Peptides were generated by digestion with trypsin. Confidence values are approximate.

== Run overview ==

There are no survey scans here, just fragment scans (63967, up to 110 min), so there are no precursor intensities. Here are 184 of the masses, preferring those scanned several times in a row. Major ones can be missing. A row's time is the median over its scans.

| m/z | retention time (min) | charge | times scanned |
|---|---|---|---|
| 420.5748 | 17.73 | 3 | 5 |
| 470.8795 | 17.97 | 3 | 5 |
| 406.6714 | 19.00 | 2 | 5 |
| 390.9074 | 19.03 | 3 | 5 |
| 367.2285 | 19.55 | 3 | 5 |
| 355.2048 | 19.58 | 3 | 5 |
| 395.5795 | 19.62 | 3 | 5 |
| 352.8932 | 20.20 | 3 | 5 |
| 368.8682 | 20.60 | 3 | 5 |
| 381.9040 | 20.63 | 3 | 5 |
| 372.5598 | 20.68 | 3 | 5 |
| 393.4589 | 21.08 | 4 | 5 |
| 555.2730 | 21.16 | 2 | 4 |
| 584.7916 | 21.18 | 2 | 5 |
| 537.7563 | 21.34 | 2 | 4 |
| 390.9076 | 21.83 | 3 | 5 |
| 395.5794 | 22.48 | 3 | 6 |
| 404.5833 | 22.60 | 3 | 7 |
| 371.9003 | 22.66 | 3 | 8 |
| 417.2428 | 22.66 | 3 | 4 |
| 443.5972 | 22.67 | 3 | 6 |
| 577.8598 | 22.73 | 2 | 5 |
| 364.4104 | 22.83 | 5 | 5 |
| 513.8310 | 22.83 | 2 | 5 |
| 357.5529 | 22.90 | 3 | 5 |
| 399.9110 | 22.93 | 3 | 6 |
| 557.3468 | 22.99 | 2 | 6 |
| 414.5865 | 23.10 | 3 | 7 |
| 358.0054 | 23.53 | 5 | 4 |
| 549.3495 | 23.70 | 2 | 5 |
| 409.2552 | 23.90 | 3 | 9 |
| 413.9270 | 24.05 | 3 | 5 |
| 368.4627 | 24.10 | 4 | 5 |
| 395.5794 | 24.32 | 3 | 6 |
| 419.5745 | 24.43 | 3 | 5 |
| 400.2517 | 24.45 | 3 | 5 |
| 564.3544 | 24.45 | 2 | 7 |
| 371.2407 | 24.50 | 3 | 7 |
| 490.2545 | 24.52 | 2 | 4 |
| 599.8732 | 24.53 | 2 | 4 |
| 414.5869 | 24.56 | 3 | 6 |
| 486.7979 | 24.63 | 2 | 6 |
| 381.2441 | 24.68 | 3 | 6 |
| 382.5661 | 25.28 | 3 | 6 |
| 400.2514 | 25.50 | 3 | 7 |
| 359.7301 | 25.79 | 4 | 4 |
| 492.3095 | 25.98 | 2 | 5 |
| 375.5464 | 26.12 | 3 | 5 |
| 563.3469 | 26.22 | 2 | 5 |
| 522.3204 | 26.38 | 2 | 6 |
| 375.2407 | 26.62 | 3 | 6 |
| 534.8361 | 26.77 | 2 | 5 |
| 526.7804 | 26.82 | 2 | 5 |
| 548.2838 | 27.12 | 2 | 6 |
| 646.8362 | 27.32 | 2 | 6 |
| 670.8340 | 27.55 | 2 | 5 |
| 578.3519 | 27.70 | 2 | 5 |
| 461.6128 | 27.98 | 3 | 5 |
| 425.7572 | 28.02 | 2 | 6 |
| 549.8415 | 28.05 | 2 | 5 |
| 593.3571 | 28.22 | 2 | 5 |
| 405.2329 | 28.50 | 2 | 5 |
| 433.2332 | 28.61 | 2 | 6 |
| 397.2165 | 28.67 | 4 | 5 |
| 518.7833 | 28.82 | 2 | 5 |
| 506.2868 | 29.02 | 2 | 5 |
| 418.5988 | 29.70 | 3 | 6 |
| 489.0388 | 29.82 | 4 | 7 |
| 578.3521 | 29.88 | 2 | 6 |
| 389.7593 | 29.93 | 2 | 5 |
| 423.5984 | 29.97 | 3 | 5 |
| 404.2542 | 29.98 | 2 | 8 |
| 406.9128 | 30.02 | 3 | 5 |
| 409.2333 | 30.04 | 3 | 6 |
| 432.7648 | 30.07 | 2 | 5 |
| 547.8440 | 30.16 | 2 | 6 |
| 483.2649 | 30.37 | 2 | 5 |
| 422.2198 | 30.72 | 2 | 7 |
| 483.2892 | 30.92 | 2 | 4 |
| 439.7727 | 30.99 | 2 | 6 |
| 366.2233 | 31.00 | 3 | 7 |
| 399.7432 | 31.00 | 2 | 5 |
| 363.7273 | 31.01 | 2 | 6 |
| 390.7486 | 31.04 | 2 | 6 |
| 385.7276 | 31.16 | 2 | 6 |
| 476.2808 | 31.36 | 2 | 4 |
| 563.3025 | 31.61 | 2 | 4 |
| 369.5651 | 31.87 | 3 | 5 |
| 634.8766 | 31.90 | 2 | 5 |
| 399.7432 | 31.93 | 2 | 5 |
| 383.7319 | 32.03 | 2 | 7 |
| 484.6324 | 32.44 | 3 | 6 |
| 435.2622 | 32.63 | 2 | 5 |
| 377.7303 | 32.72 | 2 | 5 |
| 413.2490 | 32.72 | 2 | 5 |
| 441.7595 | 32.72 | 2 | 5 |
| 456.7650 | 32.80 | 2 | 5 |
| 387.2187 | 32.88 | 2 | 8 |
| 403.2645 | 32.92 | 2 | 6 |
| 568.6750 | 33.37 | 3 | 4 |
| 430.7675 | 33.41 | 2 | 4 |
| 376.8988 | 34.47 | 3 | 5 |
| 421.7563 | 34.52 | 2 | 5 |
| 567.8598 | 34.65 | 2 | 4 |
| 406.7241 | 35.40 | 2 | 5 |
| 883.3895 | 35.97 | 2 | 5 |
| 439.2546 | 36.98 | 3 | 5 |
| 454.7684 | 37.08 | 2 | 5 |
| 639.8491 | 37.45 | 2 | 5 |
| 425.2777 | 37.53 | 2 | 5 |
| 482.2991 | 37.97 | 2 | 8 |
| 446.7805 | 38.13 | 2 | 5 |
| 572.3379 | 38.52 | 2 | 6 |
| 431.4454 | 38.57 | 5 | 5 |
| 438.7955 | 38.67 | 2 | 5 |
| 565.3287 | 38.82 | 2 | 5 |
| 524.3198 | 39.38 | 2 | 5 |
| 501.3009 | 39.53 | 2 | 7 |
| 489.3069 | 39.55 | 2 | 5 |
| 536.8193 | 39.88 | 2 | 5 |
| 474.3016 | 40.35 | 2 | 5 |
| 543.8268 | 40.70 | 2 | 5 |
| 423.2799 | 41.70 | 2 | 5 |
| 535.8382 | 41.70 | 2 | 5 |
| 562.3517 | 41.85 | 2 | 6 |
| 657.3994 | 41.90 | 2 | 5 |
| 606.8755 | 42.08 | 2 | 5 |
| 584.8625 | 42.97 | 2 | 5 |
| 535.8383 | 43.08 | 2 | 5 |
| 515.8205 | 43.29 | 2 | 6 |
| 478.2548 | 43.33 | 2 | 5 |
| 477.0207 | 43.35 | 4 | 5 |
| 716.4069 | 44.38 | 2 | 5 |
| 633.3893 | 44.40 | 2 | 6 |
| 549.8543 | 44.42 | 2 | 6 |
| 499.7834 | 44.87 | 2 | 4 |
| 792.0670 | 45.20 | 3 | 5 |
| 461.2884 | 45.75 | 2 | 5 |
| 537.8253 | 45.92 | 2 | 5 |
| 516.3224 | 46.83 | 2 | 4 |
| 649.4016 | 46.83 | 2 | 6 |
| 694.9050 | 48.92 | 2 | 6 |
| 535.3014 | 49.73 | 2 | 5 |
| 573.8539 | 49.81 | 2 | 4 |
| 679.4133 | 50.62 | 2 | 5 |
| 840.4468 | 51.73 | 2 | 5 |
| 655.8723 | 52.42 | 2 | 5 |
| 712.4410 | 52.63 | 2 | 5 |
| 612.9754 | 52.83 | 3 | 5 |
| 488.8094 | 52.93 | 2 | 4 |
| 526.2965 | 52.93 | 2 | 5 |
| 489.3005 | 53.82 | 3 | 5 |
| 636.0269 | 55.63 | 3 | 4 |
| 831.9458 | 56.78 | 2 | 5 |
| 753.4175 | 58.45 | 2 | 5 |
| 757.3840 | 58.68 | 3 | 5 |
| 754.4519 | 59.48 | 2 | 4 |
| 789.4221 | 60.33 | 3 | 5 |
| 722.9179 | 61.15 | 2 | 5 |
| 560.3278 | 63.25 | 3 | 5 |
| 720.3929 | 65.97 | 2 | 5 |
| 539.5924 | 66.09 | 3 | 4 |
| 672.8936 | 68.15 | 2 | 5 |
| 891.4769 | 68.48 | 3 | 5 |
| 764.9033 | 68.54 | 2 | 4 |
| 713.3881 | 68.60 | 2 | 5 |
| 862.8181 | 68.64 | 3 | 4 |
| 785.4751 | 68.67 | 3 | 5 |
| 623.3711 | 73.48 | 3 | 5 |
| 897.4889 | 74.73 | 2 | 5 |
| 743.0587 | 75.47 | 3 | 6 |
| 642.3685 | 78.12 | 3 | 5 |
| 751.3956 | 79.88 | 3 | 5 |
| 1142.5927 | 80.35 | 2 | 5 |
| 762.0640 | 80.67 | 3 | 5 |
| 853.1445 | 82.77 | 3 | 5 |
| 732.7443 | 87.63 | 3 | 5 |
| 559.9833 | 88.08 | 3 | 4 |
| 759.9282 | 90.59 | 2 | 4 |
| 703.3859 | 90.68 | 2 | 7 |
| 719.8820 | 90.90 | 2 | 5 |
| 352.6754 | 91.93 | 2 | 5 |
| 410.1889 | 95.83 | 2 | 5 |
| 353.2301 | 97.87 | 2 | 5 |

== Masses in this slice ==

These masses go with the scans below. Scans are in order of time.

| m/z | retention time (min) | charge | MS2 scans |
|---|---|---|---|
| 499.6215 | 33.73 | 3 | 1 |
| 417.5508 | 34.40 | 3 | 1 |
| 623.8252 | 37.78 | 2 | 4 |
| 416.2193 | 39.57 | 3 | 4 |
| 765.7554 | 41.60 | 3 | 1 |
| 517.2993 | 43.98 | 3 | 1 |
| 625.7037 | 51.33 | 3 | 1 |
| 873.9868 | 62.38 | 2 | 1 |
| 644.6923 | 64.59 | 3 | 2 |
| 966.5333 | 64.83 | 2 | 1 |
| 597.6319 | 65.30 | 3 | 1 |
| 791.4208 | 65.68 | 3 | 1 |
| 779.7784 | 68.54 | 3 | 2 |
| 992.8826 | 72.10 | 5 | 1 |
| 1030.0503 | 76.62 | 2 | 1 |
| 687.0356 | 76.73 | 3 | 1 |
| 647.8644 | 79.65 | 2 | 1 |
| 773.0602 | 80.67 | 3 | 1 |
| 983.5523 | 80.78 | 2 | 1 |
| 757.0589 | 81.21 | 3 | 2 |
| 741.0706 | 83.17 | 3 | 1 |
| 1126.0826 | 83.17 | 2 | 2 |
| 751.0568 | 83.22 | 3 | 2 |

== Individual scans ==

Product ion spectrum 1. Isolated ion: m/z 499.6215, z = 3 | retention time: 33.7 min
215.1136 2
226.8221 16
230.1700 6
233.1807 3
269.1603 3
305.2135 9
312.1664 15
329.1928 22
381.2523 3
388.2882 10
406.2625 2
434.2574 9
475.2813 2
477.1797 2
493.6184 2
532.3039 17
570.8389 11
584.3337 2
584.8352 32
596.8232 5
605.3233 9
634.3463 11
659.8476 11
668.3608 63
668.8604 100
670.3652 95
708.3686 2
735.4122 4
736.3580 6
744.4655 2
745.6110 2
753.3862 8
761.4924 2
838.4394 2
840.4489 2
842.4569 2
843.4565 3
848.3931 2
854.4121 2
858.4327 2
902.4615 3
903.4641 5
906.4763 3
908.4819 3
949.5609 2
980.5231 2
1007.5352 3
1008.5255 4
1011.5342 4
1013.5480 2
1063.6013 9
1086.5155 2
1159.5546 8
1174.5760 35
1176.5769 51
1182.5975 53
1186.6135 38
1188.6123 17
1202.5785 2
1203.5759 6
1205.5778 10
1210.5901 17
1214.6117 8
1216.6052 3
Top hit: (tmtpro)-EGGGMK(tmtpro)PGR (near certain, 99%)
Matched peaks:
m/z 329.1928: y3 +PGR
m/z 761.4924: y4 +K(tmtpro)
m/z 381.2523: y4^2
m/z 949.5609: y6 +GM
m/z 475.2813: y6^2
m/z 1063.6013: y8 +GG
m/z 532.3039: y8^2
m/z 434.2574: b1 +(tmtpro)-E
m/z 605.3233: b4 +GGG
m/z 736.3580: b5 +M
m/z 584.8352: b6^2 +K(tmtpro)
m/z 215.1136: y2-NH3
m/z 312.1664: y3-NH3
m/z 744.4655: y4-NH3
m/z 406.2625: a1
m/z 708.3686: a5
m/z 493.6184: p-H2O^3
m/z 305.2135: cleaved tag

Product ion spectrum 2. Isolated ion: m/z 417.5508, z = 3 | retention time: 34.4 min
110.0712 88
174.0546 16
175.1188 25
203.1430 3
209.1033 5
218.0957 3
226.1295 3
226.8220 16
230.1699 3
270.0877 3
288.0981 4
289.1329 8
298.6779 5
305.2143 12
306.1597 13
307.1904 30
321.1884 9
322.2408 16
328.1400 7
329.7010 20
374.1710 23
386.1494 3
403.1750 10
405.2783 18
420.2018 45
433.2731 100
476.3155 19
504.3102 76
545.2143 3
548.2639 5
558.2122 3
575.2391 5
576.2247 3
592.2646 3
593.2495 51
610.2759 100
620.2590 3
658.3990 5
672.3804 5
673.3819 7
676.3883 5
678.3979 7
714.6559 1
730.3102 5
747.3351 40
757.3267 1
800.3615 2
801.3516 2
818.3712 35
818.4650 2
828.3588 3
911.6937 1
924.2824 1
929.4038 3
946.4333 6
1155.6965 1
Top hit: (tmtpro)-QAHW(kyn)NMR (very likely, 90%)
Matched peaks:
m/z 175.1188: y1 +R
m/z 306.1597: y2 +M
m/z 420.2018: y3 +N
m/z 610.2759: y4 +W(kyn)
m/z 747.3351: y5 +H
m/z 374.1710: y5^2
m/z 818.3712: y6 +A
m/z 433.2731: b1 +(tmtpro)-Q
m/z 504.3102: b2 +A
m/z 321.1884: b3^2 +H
m/z 289.1329: y2-NH3
m/z 403.1750: y3-NH3
m/z 592.2646: y4-H2O
m/z 593.2495: y4-NH3
m/z 730.3102: y5-NH3
m/z 801.3516: y6-NH3
m/z 405.2783: a1
m/z 476.3155: a2
m/z 209.1033: int AH
m/z 328.1400: int HW(kyn)
m/z 110.0712: imm H
m/z 305.2143: cleaved tag

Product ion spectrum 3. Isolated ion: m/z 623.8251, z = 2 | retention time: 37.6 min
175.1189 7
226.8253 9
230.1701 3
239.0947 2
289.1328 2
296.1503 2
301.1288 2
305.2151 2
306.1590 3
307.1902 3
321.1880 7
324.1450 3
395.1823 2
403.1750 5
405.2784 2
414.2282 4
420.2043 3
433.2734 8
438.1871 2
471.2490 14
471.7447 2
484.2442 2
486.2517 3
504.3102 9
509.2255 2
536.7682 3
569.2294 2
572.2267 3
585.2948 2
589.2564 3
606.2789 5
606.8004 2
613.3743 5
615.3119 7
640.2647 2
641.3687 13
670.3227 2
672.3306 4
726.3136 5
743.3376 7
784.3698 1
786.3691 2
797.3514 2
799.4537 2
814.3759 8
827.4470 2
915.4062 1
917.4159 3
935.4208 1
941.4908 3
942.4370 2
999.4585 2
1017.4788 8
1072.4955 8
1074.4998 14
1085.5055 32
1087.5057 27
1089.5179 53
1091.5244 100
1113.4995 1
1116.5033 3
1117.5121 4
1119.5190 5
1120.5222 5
Relative to scan 2, the neutral mass is about 3.99 Da lighter. Shared peaks include that scan's b1, b2, y1, y2 and y3. Moved by the same mass: scan 2's y4 to 606.2789, y5 to 743.3376, y6 to 814.3759.
Top hit: (tmtpro)-QAHWNMR (near certain, 99%)
Matched peaks:
m/z 175.1189: y1 +R
m/z 306.1590: y2 +M
m/z 420.2043: y3 +N
m/z 606.2789: y4 +W
m/z 743.3376: y5 +H
m/z 814.3759: y6 +A
m/z 433.2734: b1 +(tmtpro)-Q
m/z 504.3102: b2 +A
m/z 641.3687: b3 +H
m/z 827.4470: b4 +W
m/z 414.2282: b4^2
m/z 941.4908: b5 +N
m/z 471.2490: b5^2
m/z 536.7682: b6^2 +M
m/z 289.1328: y2-NH3
m/z 403.1750: y3-NH3
m/z 589.2564: y4-NH3
m/z 726.3136: y5-NH3
m/z 797.3514: y6-NH3
m/z 405.2784: a1
m/z 613.3743: a3
m/z 799.4537: a4
m/z 615.3119: p-NH3^2
m/z 395.1823: int AHW
m/z 438.1871: int HWN
m/z 509.2255: int AHWN
m/z 569.2294: int HWNM
m/z 305.2151: cleaved tag

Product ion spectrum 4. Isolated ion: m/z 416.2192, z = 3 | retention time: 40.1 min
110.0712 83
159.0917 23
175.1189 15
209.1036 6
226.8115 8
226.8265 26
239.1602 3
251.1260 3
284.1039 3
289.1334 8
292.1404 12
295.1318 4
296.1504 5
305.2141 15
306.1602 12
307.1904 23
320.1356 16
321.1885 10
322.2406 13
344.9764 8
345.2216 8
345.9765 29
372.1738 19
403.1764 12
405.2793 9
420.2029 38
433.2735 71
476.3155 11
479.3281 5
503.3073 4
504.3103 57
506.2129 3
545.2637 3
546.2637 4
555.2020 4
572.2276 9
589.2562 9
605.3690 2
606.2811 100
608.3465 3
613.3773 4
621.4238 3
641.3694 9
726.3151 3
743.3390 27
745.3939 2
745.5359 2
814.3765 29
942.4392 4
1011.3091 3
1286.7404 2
Same neutral mass as scan 3, at another charge, but 2 min later. The peaks in common include that scan's b2, b3, y1, y2, y3, y4, y5 and y6.
Top hit: (tmtpro)-QAHWNMR (near certain, 99%)
Matched peaks:
m/z 175.1189: y1 +R
m/z 306.1602: y2 +M
m/z 420.2029: y3 +N
m/z 606.2811: y4 +W
m/z 743.3390: y5 +H
m/z 372.1738: y5^2
m/z 814.3765: y6 +A
m/z 433.2735: b1 +(tmtpro)-Q
m/z 504.3103: b2 +A
m/z 641.3694: b3 +H
m/z 321.1885: b3^2
m/z 289.1334: y2-NH3
m/z 403.1764: y3-NH3
m/z 589.2562: y4-NH3
m/z 295.1318: y4-NH3^2
m/z 726.3151: y5-NH3
m/z 405.2793: a1
m/z 476.3155: a2
m/z 613.3773: a3
m/z 209.1036: int AH
m/z 110.0712: imm H
m/z 159.0917: imm W
m/z 305.2141: cleaved tag

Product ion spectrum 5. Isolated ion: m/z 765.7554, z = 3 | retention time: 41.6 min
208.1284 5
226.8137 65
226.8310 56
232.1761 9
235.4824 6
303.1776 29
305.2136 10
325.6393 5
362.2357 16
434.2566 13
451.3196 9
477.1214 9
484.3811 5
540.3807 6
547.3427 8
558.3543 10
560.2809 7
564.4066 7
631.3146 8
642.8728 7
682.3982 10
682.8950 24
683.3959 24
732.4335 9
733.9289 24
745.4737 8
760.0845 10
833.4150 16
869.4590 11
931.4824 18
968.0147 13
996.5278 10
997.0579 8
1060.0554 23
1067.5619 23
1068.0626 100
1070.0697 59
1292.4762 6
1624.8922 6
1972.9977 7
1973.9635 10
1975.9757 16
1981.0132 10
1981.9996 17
Top hit: (tmtpro)-GPVNSGDK(tmtpro)VTTAAGEQR (near certain, 99%)
Matched peaks:
m/z 303.1776: y2 +QR
m/z 560.2809: y5 +AGE
m/z 631.3146: y6 +A
m/z 833.4150: y8 +TT
m/z 682.8950: y10^2 +K(tmtpro)V
m/z 869.4590: y14^2
m/z 362.2357: b1 +(tmtpro)-G
m/z 558.3543: b3 +PV
m/z 931.4824: b7
m/z 682.3982: b8^2 +K(tmtpro)
m/z 997.0579: b15^2
m/z 760.0845: p-NH3^3
m/z 305.2136: cleaved tag
m/z 683.3959: y10^2 iso1

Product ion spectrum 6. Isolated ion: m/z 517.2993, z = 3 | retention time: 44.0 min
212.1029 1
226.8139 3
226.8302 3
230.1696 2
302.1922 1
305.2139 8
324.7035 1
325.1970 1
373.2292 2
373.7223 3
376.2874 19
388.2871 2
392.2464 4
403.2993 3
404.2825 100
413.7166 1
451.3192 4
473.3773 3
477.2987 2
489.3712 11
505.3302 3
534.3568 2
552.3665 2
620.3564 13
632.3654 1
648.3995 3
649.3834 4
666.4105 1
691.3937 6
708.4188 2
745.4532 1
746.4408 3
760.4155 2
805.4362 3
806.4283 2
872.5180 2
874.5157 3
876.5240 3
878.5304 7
Top hit: (tmtpro)-AVSSPEHSK(tmtpro) (toss-up, 50%)
Matched peaks:
m/z 451.3192: y1 +K(tmtpro)
m/z 649.3834: b4
m/z 746.4408: b5 +P
m/z 534.3568: a3
m/z 305.2139: cleaved tag

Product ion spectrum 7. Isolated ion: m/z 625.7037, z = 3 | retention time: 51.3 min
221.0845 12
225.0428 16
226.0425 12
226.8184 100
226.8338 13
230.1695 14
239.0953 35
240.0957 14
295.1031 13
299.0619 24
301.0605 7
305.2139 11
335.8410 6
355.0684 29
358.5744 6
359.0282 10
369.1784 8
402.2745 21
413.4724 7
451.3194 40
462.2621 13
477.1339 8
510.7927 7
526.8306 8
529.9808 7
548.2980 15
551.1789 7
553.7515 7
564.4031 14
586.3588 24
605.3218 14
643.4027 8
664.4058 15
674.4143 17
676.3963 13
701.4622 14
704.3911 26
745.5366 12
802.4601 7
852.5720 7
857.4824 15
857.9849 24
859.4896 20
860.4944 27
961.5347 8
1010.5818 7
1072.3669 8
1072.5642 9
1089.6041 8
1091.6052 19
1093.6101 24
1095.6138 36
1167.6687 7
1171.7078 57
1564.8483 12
Top hit: (tmtpro)-QN(deam)GVPGVDVK(tmtpro)PR (long shot, 35%)
Matched peaks:
m/z 402.2745: y4^2
m/z 1171.7078: y8
m/z 586.3588: y8^2
m/z 664.4058: y10^2 +GV
m/z 548.2980: b2 +(tmtpro)-QN(deam)
m/z 605.3218: b3 +G
m/z 704.3911: b4 +V
m/z 1072.5642: b8
m/z 802.4601: b10^2 +VK(tmtpro)
m/z 676.3963: a4
m/z 369.1784: int N(deam)GVP
m/z 305.2139: cleaved tag

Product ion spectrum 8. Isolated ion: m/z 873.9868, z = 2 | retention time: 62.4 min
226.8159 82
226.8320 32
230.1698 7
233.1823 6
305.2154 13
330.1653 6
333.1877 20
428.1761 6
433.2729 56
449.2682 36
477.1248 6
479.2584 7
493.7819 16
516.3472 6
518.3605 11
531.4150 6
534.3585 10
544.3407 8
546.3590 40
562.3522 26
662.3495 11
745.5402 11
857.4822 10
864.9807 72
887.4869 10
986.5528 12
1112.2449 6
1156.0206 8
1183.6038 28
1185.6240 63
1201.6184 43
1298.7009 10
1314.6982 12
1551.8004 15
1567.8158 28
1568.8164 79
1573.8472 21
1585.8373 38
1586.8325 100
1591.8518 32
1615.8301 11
Top hit: (tmtpro)-QIP(ox)NNVVSLESAR (likely, 70%)
Matched peaks:
m/z 333.1877: y3 +SAR
m/z 662.3495: y6 +SLE
m/z 1201.6184: y11
m/z 1314.6982: y12 +I
m/z 433.2729: b1 +(tmtpro)-Q
m/z 546.3590: b2 +I
m/z 887.4869: b5 +P(ox)NN
m/z 986.5528: b6 +V
m/z 479.2584: y9-NH3^2
m/z 1183.6038: y11-H2O
m/z 518.3605: a2
m/z 864.9807: p-H2O^2
m/z 330.1653: int SLE
m/z 305.2154: cleaved tag

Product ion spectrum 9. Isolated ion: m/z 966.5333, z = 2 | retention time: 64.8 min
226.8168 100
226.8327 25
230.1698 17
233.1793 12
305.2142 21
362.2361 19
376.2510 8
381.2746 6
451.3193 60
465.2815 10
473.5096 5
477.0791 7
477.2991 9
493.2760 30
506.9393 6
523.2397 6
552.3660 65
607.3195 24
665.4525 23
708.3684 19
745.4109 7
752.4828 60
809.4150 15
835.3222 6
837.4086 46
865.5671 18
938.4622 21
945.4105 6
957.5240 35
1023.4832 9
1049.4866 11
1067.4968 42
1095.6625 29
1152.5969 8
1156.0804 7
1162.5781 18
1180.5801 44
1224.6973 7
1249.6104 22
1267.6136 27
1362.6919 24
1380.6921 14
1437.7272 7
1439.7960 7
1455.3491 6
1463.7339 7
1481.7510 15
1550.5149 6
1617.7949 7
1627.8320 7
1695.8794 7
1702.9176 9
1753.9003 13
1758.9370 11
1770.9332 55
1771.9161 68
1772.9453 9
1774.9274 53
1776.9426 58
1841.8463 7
Top hit: (tmtpro)-GMNTEETLSLTK(tmtpro) (near certain, 98%)
Matched peaks:
m/z 451.3193: y1 +K(tmtpro)
m/z 552.3660: y2 +T
m/z 665.4525: y3 +L
m/z 752.4828: y4 +S
m/z 865.5671: y5 +L
m/z 1095.6625: y7 +ET
m/z 1224.6973: y8 +E
m/z 1439.7960: y10 +NT
m/z 362.2361: b1 +(tmtpro)-G
m/z 493.2760: b2 +M
m/z 607.3195: b3 +N
m/z 708.3684: b4 +T
m/z 837.4086: b5 +E
m/z 1067.4968: b7 +ET
m/z 1180.5801: b8 +L
m/z 1267.6136: b9 +S
m/z 1380.6921: b10 +L
m/z 1481.7510: b11 +T
m/z 1049.4866: b7-H2O
m/z 1162.5781: b8-H2O
m/z 1249.6104: b9-H2O
m/z 1362.6919: b10-H2O
m/z 1463.7339: b11-H2O
m/z 465.2815: a2
m/z 809.4150: a5
m/z 957.5240: p-H2O^2
m/z 305.2142: cleaved tag

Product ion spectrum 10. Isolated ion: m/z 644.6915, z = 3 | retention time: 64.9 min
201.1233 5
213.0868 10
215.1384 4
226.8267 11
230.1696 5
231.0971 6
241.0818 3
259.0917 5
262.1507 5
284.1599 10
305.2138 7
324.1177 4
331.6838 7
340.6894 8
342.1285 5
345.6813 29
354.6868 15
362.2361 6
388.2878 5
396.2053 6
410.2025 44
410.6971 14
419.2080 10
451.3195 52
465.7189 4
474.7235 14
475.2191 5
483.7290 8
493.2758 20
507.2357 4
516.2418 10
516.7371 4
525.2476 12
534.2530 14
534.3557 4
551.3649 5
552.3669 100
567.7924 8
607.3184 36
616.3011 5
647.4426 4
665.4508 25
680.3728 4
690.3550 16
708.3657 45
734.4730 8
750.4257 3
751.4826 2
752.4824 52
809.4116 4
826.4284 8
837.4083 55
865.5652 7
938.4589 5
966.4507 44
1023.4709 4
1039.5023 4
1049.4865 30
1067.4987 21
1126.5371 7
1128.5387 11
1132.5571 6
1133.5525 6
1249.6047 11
The same neutral mass as scan 9, at another charge and at about the same time. The peaks in common include scan 9's b4, b5, b7, y1, y2, y3, y4 and y5.
Top hit: (tmtpro)-GMNTEETLSLTK(tmtpro) (near certain, 99%)
Matched peaks:
m/z 451.3195: y1 +K(tmtpro)
m/z 552.3669: y2 +T
m/z 665.4508: y3 +L
m/z 752.4824: y4 +S
m/z 865.5652: y5 +L
m/z 362.2361: b1 +(tmtpro)-G
m/z 493.2758: b2 +M
m/z 607.3184: b3 +N
m/z 708.3657: b4 +T
m/z 837.4083: b5 +E
m/z 966.4507: b6 +E
m/z 1067.4987: b7 +T
m/z 534.3557: y2-H2O
m/z 647.4426: y3-H2O
m/z 734.4730: y4-H2O
m/z 690.3550: b4-H2O
m/z 1049.4865: b7-H2O
m/z 1249.6047: b9-H2O
m/z 680.3728: a4
m/z 809.4116: a5
m/z 938.4589: a6
m/z 1039.5023: a7
m/z 201.1233: int LS
m/z 213.0868: int TE-H2O
m/z 215.1384: int TL
m/z 231.0971: int TE
m/z 241.0818: int EE-H2O
m/z 259.0917: int EE
m/z 305.2138: cleaved tag

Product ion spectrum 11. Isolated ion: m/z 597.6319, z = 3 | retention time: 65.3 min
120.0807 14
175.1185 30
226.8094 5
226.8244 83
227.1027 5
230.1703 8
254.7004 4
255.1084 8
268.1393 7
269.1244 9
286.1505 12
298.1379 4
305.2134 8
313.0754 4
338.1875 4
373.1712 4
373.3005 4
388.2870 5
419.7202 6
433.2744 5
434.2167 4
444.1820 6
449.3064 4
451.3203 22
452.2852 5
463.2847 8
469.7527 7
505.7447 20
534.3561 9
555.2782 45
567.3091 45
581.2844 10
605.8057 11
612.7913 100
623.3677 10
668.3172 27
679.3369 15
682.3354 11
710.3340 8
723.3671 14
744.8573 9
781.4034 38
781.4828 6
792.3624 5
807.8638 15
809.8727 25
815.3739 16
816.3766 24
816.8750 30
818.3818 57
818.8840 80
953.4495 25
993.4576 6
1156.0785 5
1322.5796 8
Top hit: (tmtpro)-FDDRGDLSFMQR (near certain, 99%)
Matched peaks:
m/z 175.1185: y1 +R
m/z 434.2167: y3 +MQ
m/z 581.2844: y4 +F
m/z 668.3172: y5 +S
m/z 781.4034: y6 +L
m/z 953.4495: y8 +GD
m/z 555.2782: y9^2 +R
m/z 612.7913: y10^2 +D
m/z 452.2852: b1 +(tmtpro)-F
m/z 567.3091: b2 +D
m/z 682.3354: b3 +D
m/z 419.7202: b4^2 +R
m/z 505.7447: b6^2 +GD
m/z 605.8057: b8^2 +LS
m/z 679.3369: b9^2 +F
m/z 744.8573: b10^2 +M
m/z 286.1505: y2-NH3
m/z 1322.5796: y11-NH3
m/z 993.4576: b6-NH3
m/z 373.1712: int GDLS
m/z 444.1820: int DDRG
m/z 120.0807: imm F
m/z 305.2134: cleaved tag

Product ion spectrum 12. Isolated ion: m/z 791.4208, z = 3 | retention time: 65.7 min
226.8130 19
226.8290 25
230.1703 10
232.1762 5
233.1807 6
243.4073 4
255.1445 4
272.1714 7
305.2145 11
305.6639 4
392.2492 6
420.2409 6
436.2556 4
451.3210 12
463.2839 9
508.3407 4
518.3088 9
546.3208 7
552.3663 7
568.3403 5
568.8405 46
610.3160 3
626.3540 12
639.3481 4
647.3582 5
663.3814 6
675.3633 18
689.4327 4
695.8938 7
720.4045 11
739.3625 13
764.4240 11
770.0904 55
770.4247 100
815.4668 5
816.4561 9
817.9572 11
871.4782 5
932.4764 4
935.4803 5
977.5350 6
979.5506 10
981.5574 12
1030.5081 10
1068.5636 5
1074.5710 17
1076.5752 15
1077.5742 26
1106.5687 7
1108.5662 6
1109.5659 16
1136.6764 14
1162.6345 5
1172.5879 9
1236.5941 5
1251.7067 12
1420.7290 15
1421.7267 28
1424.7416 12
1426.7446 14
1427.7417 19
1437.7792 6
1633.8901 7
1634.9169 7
Top hit: (tmtpro)-SAM(ox)EPVWN(deam)GK(tmtpro)EFVPR (near certain, 99%)
Matched peaks:
m/z 272.1714: y2 +PR
m/z 518.3088: y4 +FV
m/z 647.3582: y5 +E
m/z 1136.6764: y7 +GK(tmtpro)
m/z 568.8405: y7^2
m/z 1251.7067: y8 +N(deam)
m/z 626.3540: y8^2
m/z 1437.7792: y9 +W
m/z 1633.8901: y11 +PV
m/z 392.2492: b1 +(tmtpro)-S
m/z 463.2839: b2 +A
m/z 610.3160: b3 +M(ox)
m/z 739.3625: b4 +E
m/z 935.4803: b6 +PV
m/z 1236.5941: b8 +WN(deam)
m/z 255.1445: y2-NH3
m/z 546.3208: b3-CH4SO
m/z 675.3633: b4-CH4SO
m/z 1172.5879: b8-CH4SO
m/z 770.0904: p-CH4SO^3
m/z 305.2145: cleaved tag
m/z 770.4247: p-CH4SO^3 iso1

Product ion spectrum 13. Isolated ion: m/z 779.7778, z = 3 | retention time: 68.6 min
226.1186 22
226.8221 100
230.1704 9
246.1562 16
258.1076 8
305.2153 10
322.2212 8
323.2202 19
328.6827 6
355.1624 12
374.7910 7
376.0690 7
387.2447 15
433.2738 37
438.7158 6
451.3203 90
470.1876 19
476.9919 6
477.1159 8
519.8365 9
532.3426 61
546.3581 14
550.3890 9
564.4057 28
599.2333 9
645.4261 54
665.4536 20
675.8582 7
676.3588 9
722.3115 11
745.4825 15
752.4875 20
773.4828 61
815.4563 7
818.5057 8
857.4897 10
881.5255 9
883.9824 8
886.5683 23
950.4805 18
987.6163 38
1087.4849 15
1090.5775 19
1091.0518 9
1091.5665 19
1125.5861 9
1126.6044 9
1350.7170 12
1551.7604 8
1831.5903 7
Top hit: (tmtpro)-QVIQLTPQEDESTLK(tmtpro) (near certain, 99%)
Matched peaks:
m/z 451.3203: y1 +K(tmtpro)
m/z 564.4057: y2 +L
m/z 665.4536: y3 +T
m/z 752.4875: y4 +S
m/z 881.5255: y5 +E
m/z 1350.7170: y9
m/z 675.8582: y9^2
m/z 433.2738: b1 +(tmtpro)-Q
m/z 532.3426: b2 +V
m/z 645.4261: b3 +I
m/z 773.4828: b4 +Q
m/z 886.5683: b5 +L
m/z 987.6163: b6 +T
m/z 226.1186: int PQ
m/z 258.1076: int QE
m/z 355.1624: int PQE
m/z 470.1876: int PQED
m/z 599.2333: int PQEDE
m/z 305.2153: cleaved tag
m/z 676.3588: y9^2 iso1

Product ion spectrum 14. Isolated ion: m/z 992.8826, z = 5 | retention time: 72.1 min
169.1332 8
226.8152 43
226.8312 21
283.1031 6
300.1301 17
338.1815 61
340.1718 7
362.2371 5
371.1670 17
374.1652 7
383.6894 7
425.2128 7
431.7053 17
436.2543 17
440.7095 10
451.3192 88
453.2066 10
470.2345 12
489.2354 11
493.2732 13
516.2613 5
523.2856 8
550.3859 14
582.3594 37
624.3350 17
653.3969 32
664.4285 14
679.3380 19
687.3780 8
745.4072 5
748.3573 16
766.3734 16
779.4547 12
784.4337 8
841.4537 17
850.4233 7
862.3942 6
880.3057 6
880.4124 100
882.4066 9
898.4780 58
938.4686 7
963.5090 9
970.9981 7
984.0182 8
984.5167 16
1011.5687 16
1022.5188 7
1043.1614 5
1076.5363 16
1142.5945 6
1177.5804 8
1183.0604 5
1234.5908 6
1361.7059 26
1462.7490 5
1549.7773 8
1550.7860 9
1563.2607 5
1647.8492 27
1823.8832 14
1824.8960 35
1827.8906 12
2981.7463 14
Top hit: none found
Several fragments fit a peptide of similar m/z: (tmtpro)-MSTPEIGQGTLIDYR (2+, m/z 993.02): y2 338.1815, y3 453.2066, b2 523.2856, b3 624.3350, b6 963.5090, y12 1361.7059, y13 1462.7490, y14 1549.7773, b13 1647.8492

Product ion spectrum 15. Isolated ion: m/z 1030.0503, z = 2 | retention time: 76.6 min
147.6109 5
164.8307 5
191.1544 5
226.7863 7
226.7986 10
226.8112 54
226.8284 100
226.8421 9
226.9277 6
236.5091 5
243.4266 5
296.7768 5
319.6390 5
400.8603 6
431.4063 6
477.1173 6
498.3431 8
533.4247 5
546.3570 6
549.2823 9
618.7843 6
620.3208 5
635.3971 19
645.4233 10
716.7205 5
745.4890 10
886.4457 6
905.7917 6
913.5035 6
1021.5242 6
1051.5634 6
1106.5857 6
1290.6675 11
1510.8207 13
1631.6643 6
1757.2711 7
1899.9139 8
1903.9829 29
Top hit: (tmtpro)-EDAQFITWEHPLIR (very likely, 90%)
Matched peaks:
m/z 498.3431: y4
m/z 635.3971: y5 +H
m/z 1051.5634: y8 +TWE
m/z 1510.8207: y12
m/z 549.2823: b2 +(tmtpro)-ED
m/z 620.3208: b3 +A
m/z 886.4457: b12^2
m/z 1021.5242: p-NH3^2

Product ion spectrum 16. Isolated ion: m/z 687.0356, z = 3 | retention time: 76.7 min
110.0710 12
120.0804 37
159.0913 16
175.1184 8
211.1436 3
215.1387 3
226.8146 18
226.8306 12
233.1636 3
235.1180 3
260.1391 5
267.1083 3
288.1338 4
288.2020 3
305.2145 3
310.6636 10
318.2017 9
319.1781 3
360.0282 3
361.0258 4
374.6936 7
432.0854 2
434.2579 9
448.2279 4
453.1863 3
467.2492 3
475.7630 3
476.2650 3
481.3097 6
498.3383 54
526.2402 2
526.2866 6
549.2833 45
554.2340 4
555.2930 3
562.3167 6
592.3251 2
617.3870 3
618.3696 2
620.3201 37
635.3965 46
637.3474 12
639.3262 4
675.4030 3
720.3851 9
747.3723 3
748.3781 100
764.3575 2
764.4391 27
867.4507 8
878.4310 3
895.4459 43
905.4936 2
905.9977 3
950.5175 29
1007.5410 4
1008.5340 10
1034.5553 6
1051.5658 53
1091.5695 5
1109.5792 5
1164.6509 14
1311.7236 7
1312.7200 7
Same neutral mass as scan 15, at another charge and at about the same time. Shared peaks include that scan's b2, b3, y4, y5 and y8.
Top hit: (tmtpro)-EDAQFITWEHPLIR (near certain, 99%)
Matched peaks:
m/z 175.1184: y1 +R
m/z 288.2020: y2 +I
m/z 498.3383: y4 +PL
m/z 635.3965: y5 +H
m/z 318.2017: y5^2
m/z 764.4391: y6 +E
m/z 950.5175: y7 +W
m/z 475.7630: y7^2
m/z 1051.5658: y8 +T
m/z 526.2866: y8^2
m/z 1164.6509: y9 +I
m/z 1311.7236: y10 +F
m/z 720.3851: y11^2 +Q
m/z 434.2579: b1 +(tmtpro)-E
m/z 549.2833: b2 +D
m/z 620.3201: b3 +A
m/z 748.3781: b4 +Q
m/z 895.4459: b5 +F
m/z 1008.5340: b6 +I
m/z 1109.5792: b7 +T
m/z 481.3097: y4-NH3
m/z 618.3696: y5-NH3
m/z 467.2492: y7-NH3^2
m/z 1091.5695: b7-H2O
m/z 592.3251: a3
m/z 867.4507: a5
m/z 211.1436: int PL
m/z 215.1387: int IT
m/z 235.1180: int HP
m/z 260.1391: int TW-CO
m/z 267.1083: int EH
m/z 288.1338: int TW
m/z 453.1863: int WEH
m/z 554.2340: int TWEH
m/z 110.0710: imm H
m/z 120.0804: imm F
m/z 159.0913: imm W
m/z 305.2145: cleaved tag
m/z 476.2650: y7^2 iso1
m/z 1312.7200: y10 iso1

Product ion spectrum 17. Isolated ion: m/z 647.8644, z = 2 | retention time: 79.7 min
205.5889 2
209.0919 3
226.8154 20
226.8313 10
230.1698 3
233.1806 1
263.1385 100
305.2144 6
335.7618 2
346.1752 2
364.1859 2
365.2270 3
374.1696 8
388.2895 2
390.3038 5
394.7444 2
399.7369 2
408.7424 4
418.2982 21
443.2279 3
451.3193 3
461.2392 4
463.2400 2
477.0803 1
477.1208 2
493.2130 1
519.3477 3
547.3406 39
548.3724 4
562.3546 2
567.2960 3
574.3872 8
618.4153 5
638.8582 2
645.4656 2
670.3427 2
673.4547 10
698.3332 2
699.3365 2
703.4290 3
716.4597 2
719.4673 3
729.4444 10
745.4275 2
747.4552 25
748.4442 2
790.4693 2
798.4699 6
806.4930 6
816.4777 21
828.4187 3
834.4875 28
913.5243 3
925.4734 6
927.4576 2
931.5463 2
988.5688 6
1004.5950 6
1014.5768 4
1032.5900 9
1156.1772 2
Top hit: (tmtpro)-LEVTSPTPF (near certain, 99%)
Matched peaks:
m/z 263.1385: y2 +PF
m/z 364.1859: y3 +T
m/z 461.2392: y4 +P
m/z 418.2982: b1 +(tmtpro)-L
m/z 547.3406: b2 +E
m/z 747.4552: b4 +VT
m/z 834.4875: b5 +S
m/z 931.5463: b6 +P
m/z 1032.5900: b7 +T
m/z 346.1752: y3-H2O
m/z 443.2279: y4-H2O
m/z 729.4444: b4-H2O
m/z 816.4777: b5-H2O
m/z 913.5243: b6-H2O
m/z 1014.5768: b7-H2O
m/z 390.3038: a1
m/z 519.3477: a2
m/z 618.4153: a3
m/z 806.4930: a5
m/z 1004.5950: a7
m/z 638.8582: p-H2O^2
m/z 305.2144: cleaved tag

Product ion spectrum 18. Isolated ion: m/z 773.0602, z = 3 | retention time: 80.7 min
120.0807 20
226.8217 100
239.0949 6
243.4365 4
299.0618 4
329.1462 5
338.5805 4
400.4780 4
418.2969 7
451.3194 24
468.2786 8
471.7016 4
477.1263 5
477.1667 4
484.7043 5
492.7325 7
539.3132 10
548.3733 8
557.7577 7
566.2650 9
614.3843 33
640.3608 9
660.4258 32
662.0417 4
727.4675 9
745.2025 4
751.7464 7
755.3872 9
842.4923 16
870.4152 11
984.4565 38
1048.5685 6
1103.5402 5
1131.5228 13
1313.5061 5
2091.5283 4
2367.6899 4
Top hit: (tmtpro)-YATDDNFMNVDIYK(tmtpro) (near certain, 99%)
Matched peaks:
m/z 451.3194: y1 +K(tmtpro)
m/z 614.3843: y2 +Y
m/z 727.4675: y3 +I
m/z 842.4923: y4 +D
m/z 468.2786: b1 +(tmtpro)-Y
m/z 539.3132: b2 +A
m/z 640.3608: b3 +T
m/z 755.3872: b4 +D
m/z 870.4152: b5 +D
m/z 984.4565: b6 +N
m/z 1131.5228: b7 +F
m/z 329.1462: int NVD
m/z 120.0807: imm F

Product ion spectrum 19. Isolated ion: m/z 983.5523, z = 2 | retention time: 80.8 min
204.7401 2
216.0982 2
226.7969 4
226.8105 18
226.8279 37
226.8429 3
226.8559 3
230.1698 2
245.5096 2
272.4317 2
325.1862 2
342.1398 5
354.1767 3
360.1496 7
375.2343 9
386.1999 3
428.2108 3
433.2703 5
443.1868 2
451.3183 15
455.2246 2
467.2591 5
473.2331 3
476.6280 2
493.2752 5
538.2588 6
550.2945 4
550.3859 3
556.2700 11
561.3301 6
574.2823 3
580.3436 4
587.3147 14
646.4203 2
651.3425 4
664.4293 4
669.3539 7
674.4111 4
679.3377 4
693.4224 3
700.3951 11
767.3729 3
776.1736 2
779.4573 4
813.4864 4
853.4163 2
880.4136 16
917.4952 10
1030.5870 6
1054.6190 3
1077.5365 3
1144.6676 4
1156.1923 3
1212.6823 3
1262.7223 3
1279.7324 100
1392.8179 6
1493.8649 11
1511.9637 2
Top hit: SGSQLTIPQQLILPDTVR (near certain, 99%)
Matched peaks:
m/z 375.2343: y3 +TVR
m/z 587.3147: y5 +PD
m/z 700.3951: y6 +L
m/z 813.4864: y7 +I
m/z 1054.6190: y9 +QL
m/z 1279.7324: y11 +PQ
m/z 1392.8179: y12 +I
m/z 1493.8649: y13 +T
m/z 360.1496: b4
m/z 473.2331: b5 +L
m/z 574.2823: b6 +T
m/z 1262.7223: y11-NH3
m/z 342.1398: b4-H2O
m/z 455.2246: b5-H2O
m/z 556.2700: b6-H2O
m/z 669.3539: b7-H2O
m/z 216.0982: int SQ
m/z 354.1767: int PQQ
m/z 386.1999: int GSQL
m/z 467.2591: int IPQQ
m/z 580.3436: int PQQLI

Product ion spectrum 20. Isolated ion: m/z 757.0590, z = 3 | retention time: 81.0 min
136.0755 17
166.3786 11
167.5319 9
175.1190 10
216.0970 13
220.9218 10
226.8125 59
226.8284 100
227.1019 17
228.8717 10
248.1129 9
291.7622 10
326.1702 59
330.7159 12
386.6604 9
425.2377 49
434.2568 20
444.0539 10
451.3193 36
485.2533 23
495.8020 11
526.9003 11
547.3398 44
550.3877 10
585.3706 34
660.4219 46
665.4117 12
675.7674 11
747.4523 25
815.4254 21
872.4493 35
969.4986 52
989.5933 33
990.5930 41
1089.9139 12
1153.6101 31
Top hit: (tmtpro)-ELLSQYDFPGDDTPIVR (near certain, 99%)
Matched peaks:
m/z 175.1190: y1 +R
m/z 585.3706: y5
m/z 815.4254: y7 +DD
m/z 872.4493: y8 +G
m/z 969.4986: y9 +P
m/z 485.2533: y9^2
m/z 434.2568: b1 +(tmtpro)-E
m/z 547.3398: b2 +L
m/z 660.4219: b3 +L
m/z 747.4523: b4 +S
m/z 1153.6101: b7 +QYD
m/z 136.0755: imm Y

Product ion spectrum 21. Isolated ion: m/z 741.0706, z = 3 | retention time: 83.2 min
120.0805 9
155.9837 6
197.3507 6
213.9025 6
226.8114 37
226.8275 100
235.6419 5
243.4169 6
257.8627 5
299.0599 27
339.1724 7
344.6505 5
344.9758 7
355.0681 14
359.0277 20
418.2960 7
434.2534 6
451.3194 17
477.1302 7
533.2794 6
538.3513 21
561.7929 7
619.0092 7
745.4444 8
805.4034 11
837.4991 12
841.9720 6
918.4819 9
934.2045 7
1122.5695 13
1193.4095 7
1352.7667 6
Top hit: (tmtpro)-EN(deam)GAQLFGYVGEISK(tmtpro) (very likely, 90%)
Matched peaks:
m/z 451.3194: y1 +K(tmtpro)
m/z 538.3513: y2 +S
m/z 837.4991: y5 +GEI
m/z 434.2534: b1 +(tmtpro)-E
m/z 805.4034: b5
m/z 918.4819: b6 +L
m/z 1122.5695: b8 +FG
m/z 120.0805: imm F

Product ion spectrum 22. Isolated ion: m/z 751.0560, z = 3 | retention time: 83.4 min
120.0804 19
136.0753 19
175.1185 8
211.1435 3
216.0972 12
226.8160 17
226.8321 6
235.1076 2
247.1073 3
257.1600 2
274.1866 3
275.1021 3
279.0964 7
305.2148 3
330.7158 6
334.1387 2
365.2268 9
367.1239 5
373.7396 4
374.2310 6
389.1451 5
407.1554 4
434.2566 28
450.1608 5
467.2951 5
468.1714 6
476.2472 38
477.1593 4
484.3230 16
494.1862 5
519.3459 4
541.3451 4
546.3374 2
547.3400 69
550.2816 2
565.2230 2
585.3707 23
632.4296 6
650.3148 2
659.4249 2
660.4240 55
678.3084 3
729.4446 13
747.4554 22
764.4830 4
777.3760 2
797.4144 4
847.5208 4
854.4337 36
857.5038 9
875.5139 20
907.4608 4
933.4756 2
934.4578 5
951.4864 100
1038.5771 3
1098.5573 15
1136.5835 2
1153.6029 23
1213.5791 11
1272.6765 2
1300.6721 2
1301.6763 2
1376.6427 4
Top hit: (tmtpro)-ELLSQYDFPGD(-h2o)DTPIVR (toss-up, 45%); else (tmtpro)-ELLSQYDFPGDD(-h2o)TPIVR (toss-up, 45%)
Matched peaks for the first candidate:
m/z 175.1185: y1 +R
m/z 274.1866: y2 +V
m/z 484.3230: y4 +PI
m/z 585.3707: y5 +T
m/z 797.4144: y7 +D(-h2o)D
m/z 854.4337: y8 +G
m/z 951.4864: y9 +P
m/z 476.2472: y9^2
m/z 1098.5573: y10 +F
m/z 1213.5791: y11 +D
m/z 1376.6427: y12 +Y
m/z 434.2566: b1 +(tmtpro)-E
m/z 547.3400: b2 +L
m/z 660.4240: b3 +L
m/z 747.4554: b4 +S
m/z 875.5139: b5 +Q
m/z 1038.5771: b6 +Y
m/z 1153.6029: b7 +D
m/z 1300.6721: b8 +F
m/z 257.1600: y2-NH3
m/z 467.2951: y4-NH3
m/z 933.4756: y9-H2O
m/z 934.4578: y9-NH3
m/z 729.4446: b4-H2O
m/z 857.5038: b5-H2O
m/z 1136.5835: b7-NH3
m/z 519.3459: a2
m/z 632.4296: a3
m/z 847.5208: a5
m/z 1272.6765: a8
m/z 211.1435: int PI
m/z 216.0972: int SQ
m/z 279.0964: int YD
m/z 367.1239: int PGD(-h2o)D
m/z 407.1554: int QYD
m/z 468.1714: int PGD(-h2o)DT
m/z 494.1862: int SQYD
m/z 565.2230: int PGD(-h2o)DTP
m/z 120.0804: imm F
m/z 136.0753: imm Y
m/z 305.2148: cleaved tag
m/z 1301.6763: b8 iso1

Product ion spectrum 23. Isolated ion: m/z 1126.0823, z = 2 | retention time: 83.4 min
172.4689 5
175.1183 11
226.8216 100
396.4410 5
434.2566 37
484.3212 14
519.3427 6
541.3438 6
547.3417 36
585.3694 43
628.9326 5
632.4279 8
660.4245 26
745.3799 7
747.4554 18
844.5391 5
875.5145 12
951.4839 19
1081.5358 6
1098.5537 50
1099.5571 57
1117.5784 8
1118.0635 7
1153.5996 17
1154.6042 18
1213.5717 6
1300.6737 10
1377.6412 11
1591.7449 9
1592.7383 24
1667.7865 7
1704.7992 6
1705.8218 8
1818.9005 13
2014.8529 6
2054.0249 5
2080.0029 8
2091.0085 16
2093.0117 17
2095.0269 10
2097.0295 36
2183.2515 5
Top hit: (tmtpro)-ELLSQYDFPGD(-h2o)DTPIVR (toss-up, 45%); else (tmtpro)-ELLSQYDFPGDD(-h2o)TPIVR (toss-up, 45%)
Matched peaks for the first candidate:
m/z 175.1183: y1 +R
m/z 484.3212: y4 +PIV
m/z 585.3694: y5 +T
m/z 951.4839: y9
m/z 1098.5537: y10 +F
m/z 1213.5717: y11 +D
m/z 1591.7449: y14 +SQY
m/z 1704.7992: y15 +L
m/z 434.2566: b1 +(tmtpro)-E
m/z 547.3417: b2 +L
m/z 660.4245: b3 +L
m/z 747.4554: b4 +S
m/z 875.5145: b5 +Q
m/z 1153.5996: b7 +YD
m/z 1300.6737: b8 +F
m/z 1081.5358: y10-NH3
m/z 519.3427: a2
m/z 632.4279: a3
m/z 1117.5784: p-NH3^2
m/z 1099.5571: y10 iso1
m/z 1154.6042: b7 iso1

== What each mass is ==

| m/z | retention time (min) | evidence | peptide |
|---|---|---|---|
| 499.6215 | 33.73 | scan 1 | (tmtpro)-EGGGMK(tmtpro)PGR |
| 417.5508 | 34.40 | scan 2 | (tmtpro)-QAHW(kyn)NMR |
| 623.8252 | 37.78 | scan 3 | (tmtpro)-QAHWNMR |
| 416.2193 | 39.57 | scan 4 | (tmtpro)-QAHWNMR |
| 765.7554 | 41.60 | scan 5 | (tmtpro)-GPVNSGDK(tmtpro)VTTAAGEQR |
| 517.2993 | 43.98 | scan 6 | (tmtpro)-AVSSPEHSK(tmtpro) (uncertain) |
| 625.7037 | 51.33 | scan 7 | (tmtpro)-QN(deam)GVPGVDVK(tmtpro)PR (only a guess) |
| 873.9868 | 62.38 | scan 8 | (tmtpro)-QIP(ox)NNVVSLESAR (uncertain) |
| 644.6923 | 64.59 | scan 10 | (tmtpro)-GMNTEETLSLTK(tmtpro) |
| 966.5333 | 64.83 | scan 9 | (tmtpro)-GMNTEETLSLTK(tmtpro) |
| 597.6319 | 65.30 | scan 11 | (tmtpro)-FDDRGDLSFMQR |
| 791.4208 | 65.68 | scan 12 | (tmtpro)-SAM(ox)EPVWN(deam)GK(tmtpro)EFVPR |
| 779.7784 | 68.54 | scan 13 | (tmtpro)-QVIQLTPQEDESTLK(tmtpro) |
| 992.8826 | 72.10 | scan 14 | not assigned |
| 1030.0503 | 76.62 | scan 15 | (tmtpro)-EDAQFITWEHPLIR |
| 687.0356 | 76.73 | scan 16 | (tmtpro)-EDAQFITWEHPLIR |
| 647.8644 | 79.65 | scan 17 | (tmtpro)-LEVTSPTPF |
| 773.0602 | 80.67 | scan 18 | (tmtpro)-YATDDNFMNVDIYK(tmtpro) |
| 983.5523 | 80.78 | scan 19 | SGSQLTIPQQLILPDTVR |
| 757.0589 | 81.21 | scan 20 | (tmtpro)-ELLSQYDFPGDDTPIVR |
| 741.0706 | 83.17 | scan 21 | (tmtpro)-EN(deam)GAQLFGYVGEISK(tmtpro) |
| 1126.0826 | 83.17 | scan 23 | (tmtpro)-ELLSQYDFPGD(-h2o)DTPIVR (site uncertain) |
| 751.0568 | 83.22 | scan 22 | (tmtpro)-ELLSQYDFPGD(-h2o)DTPIVR (site uncertain) |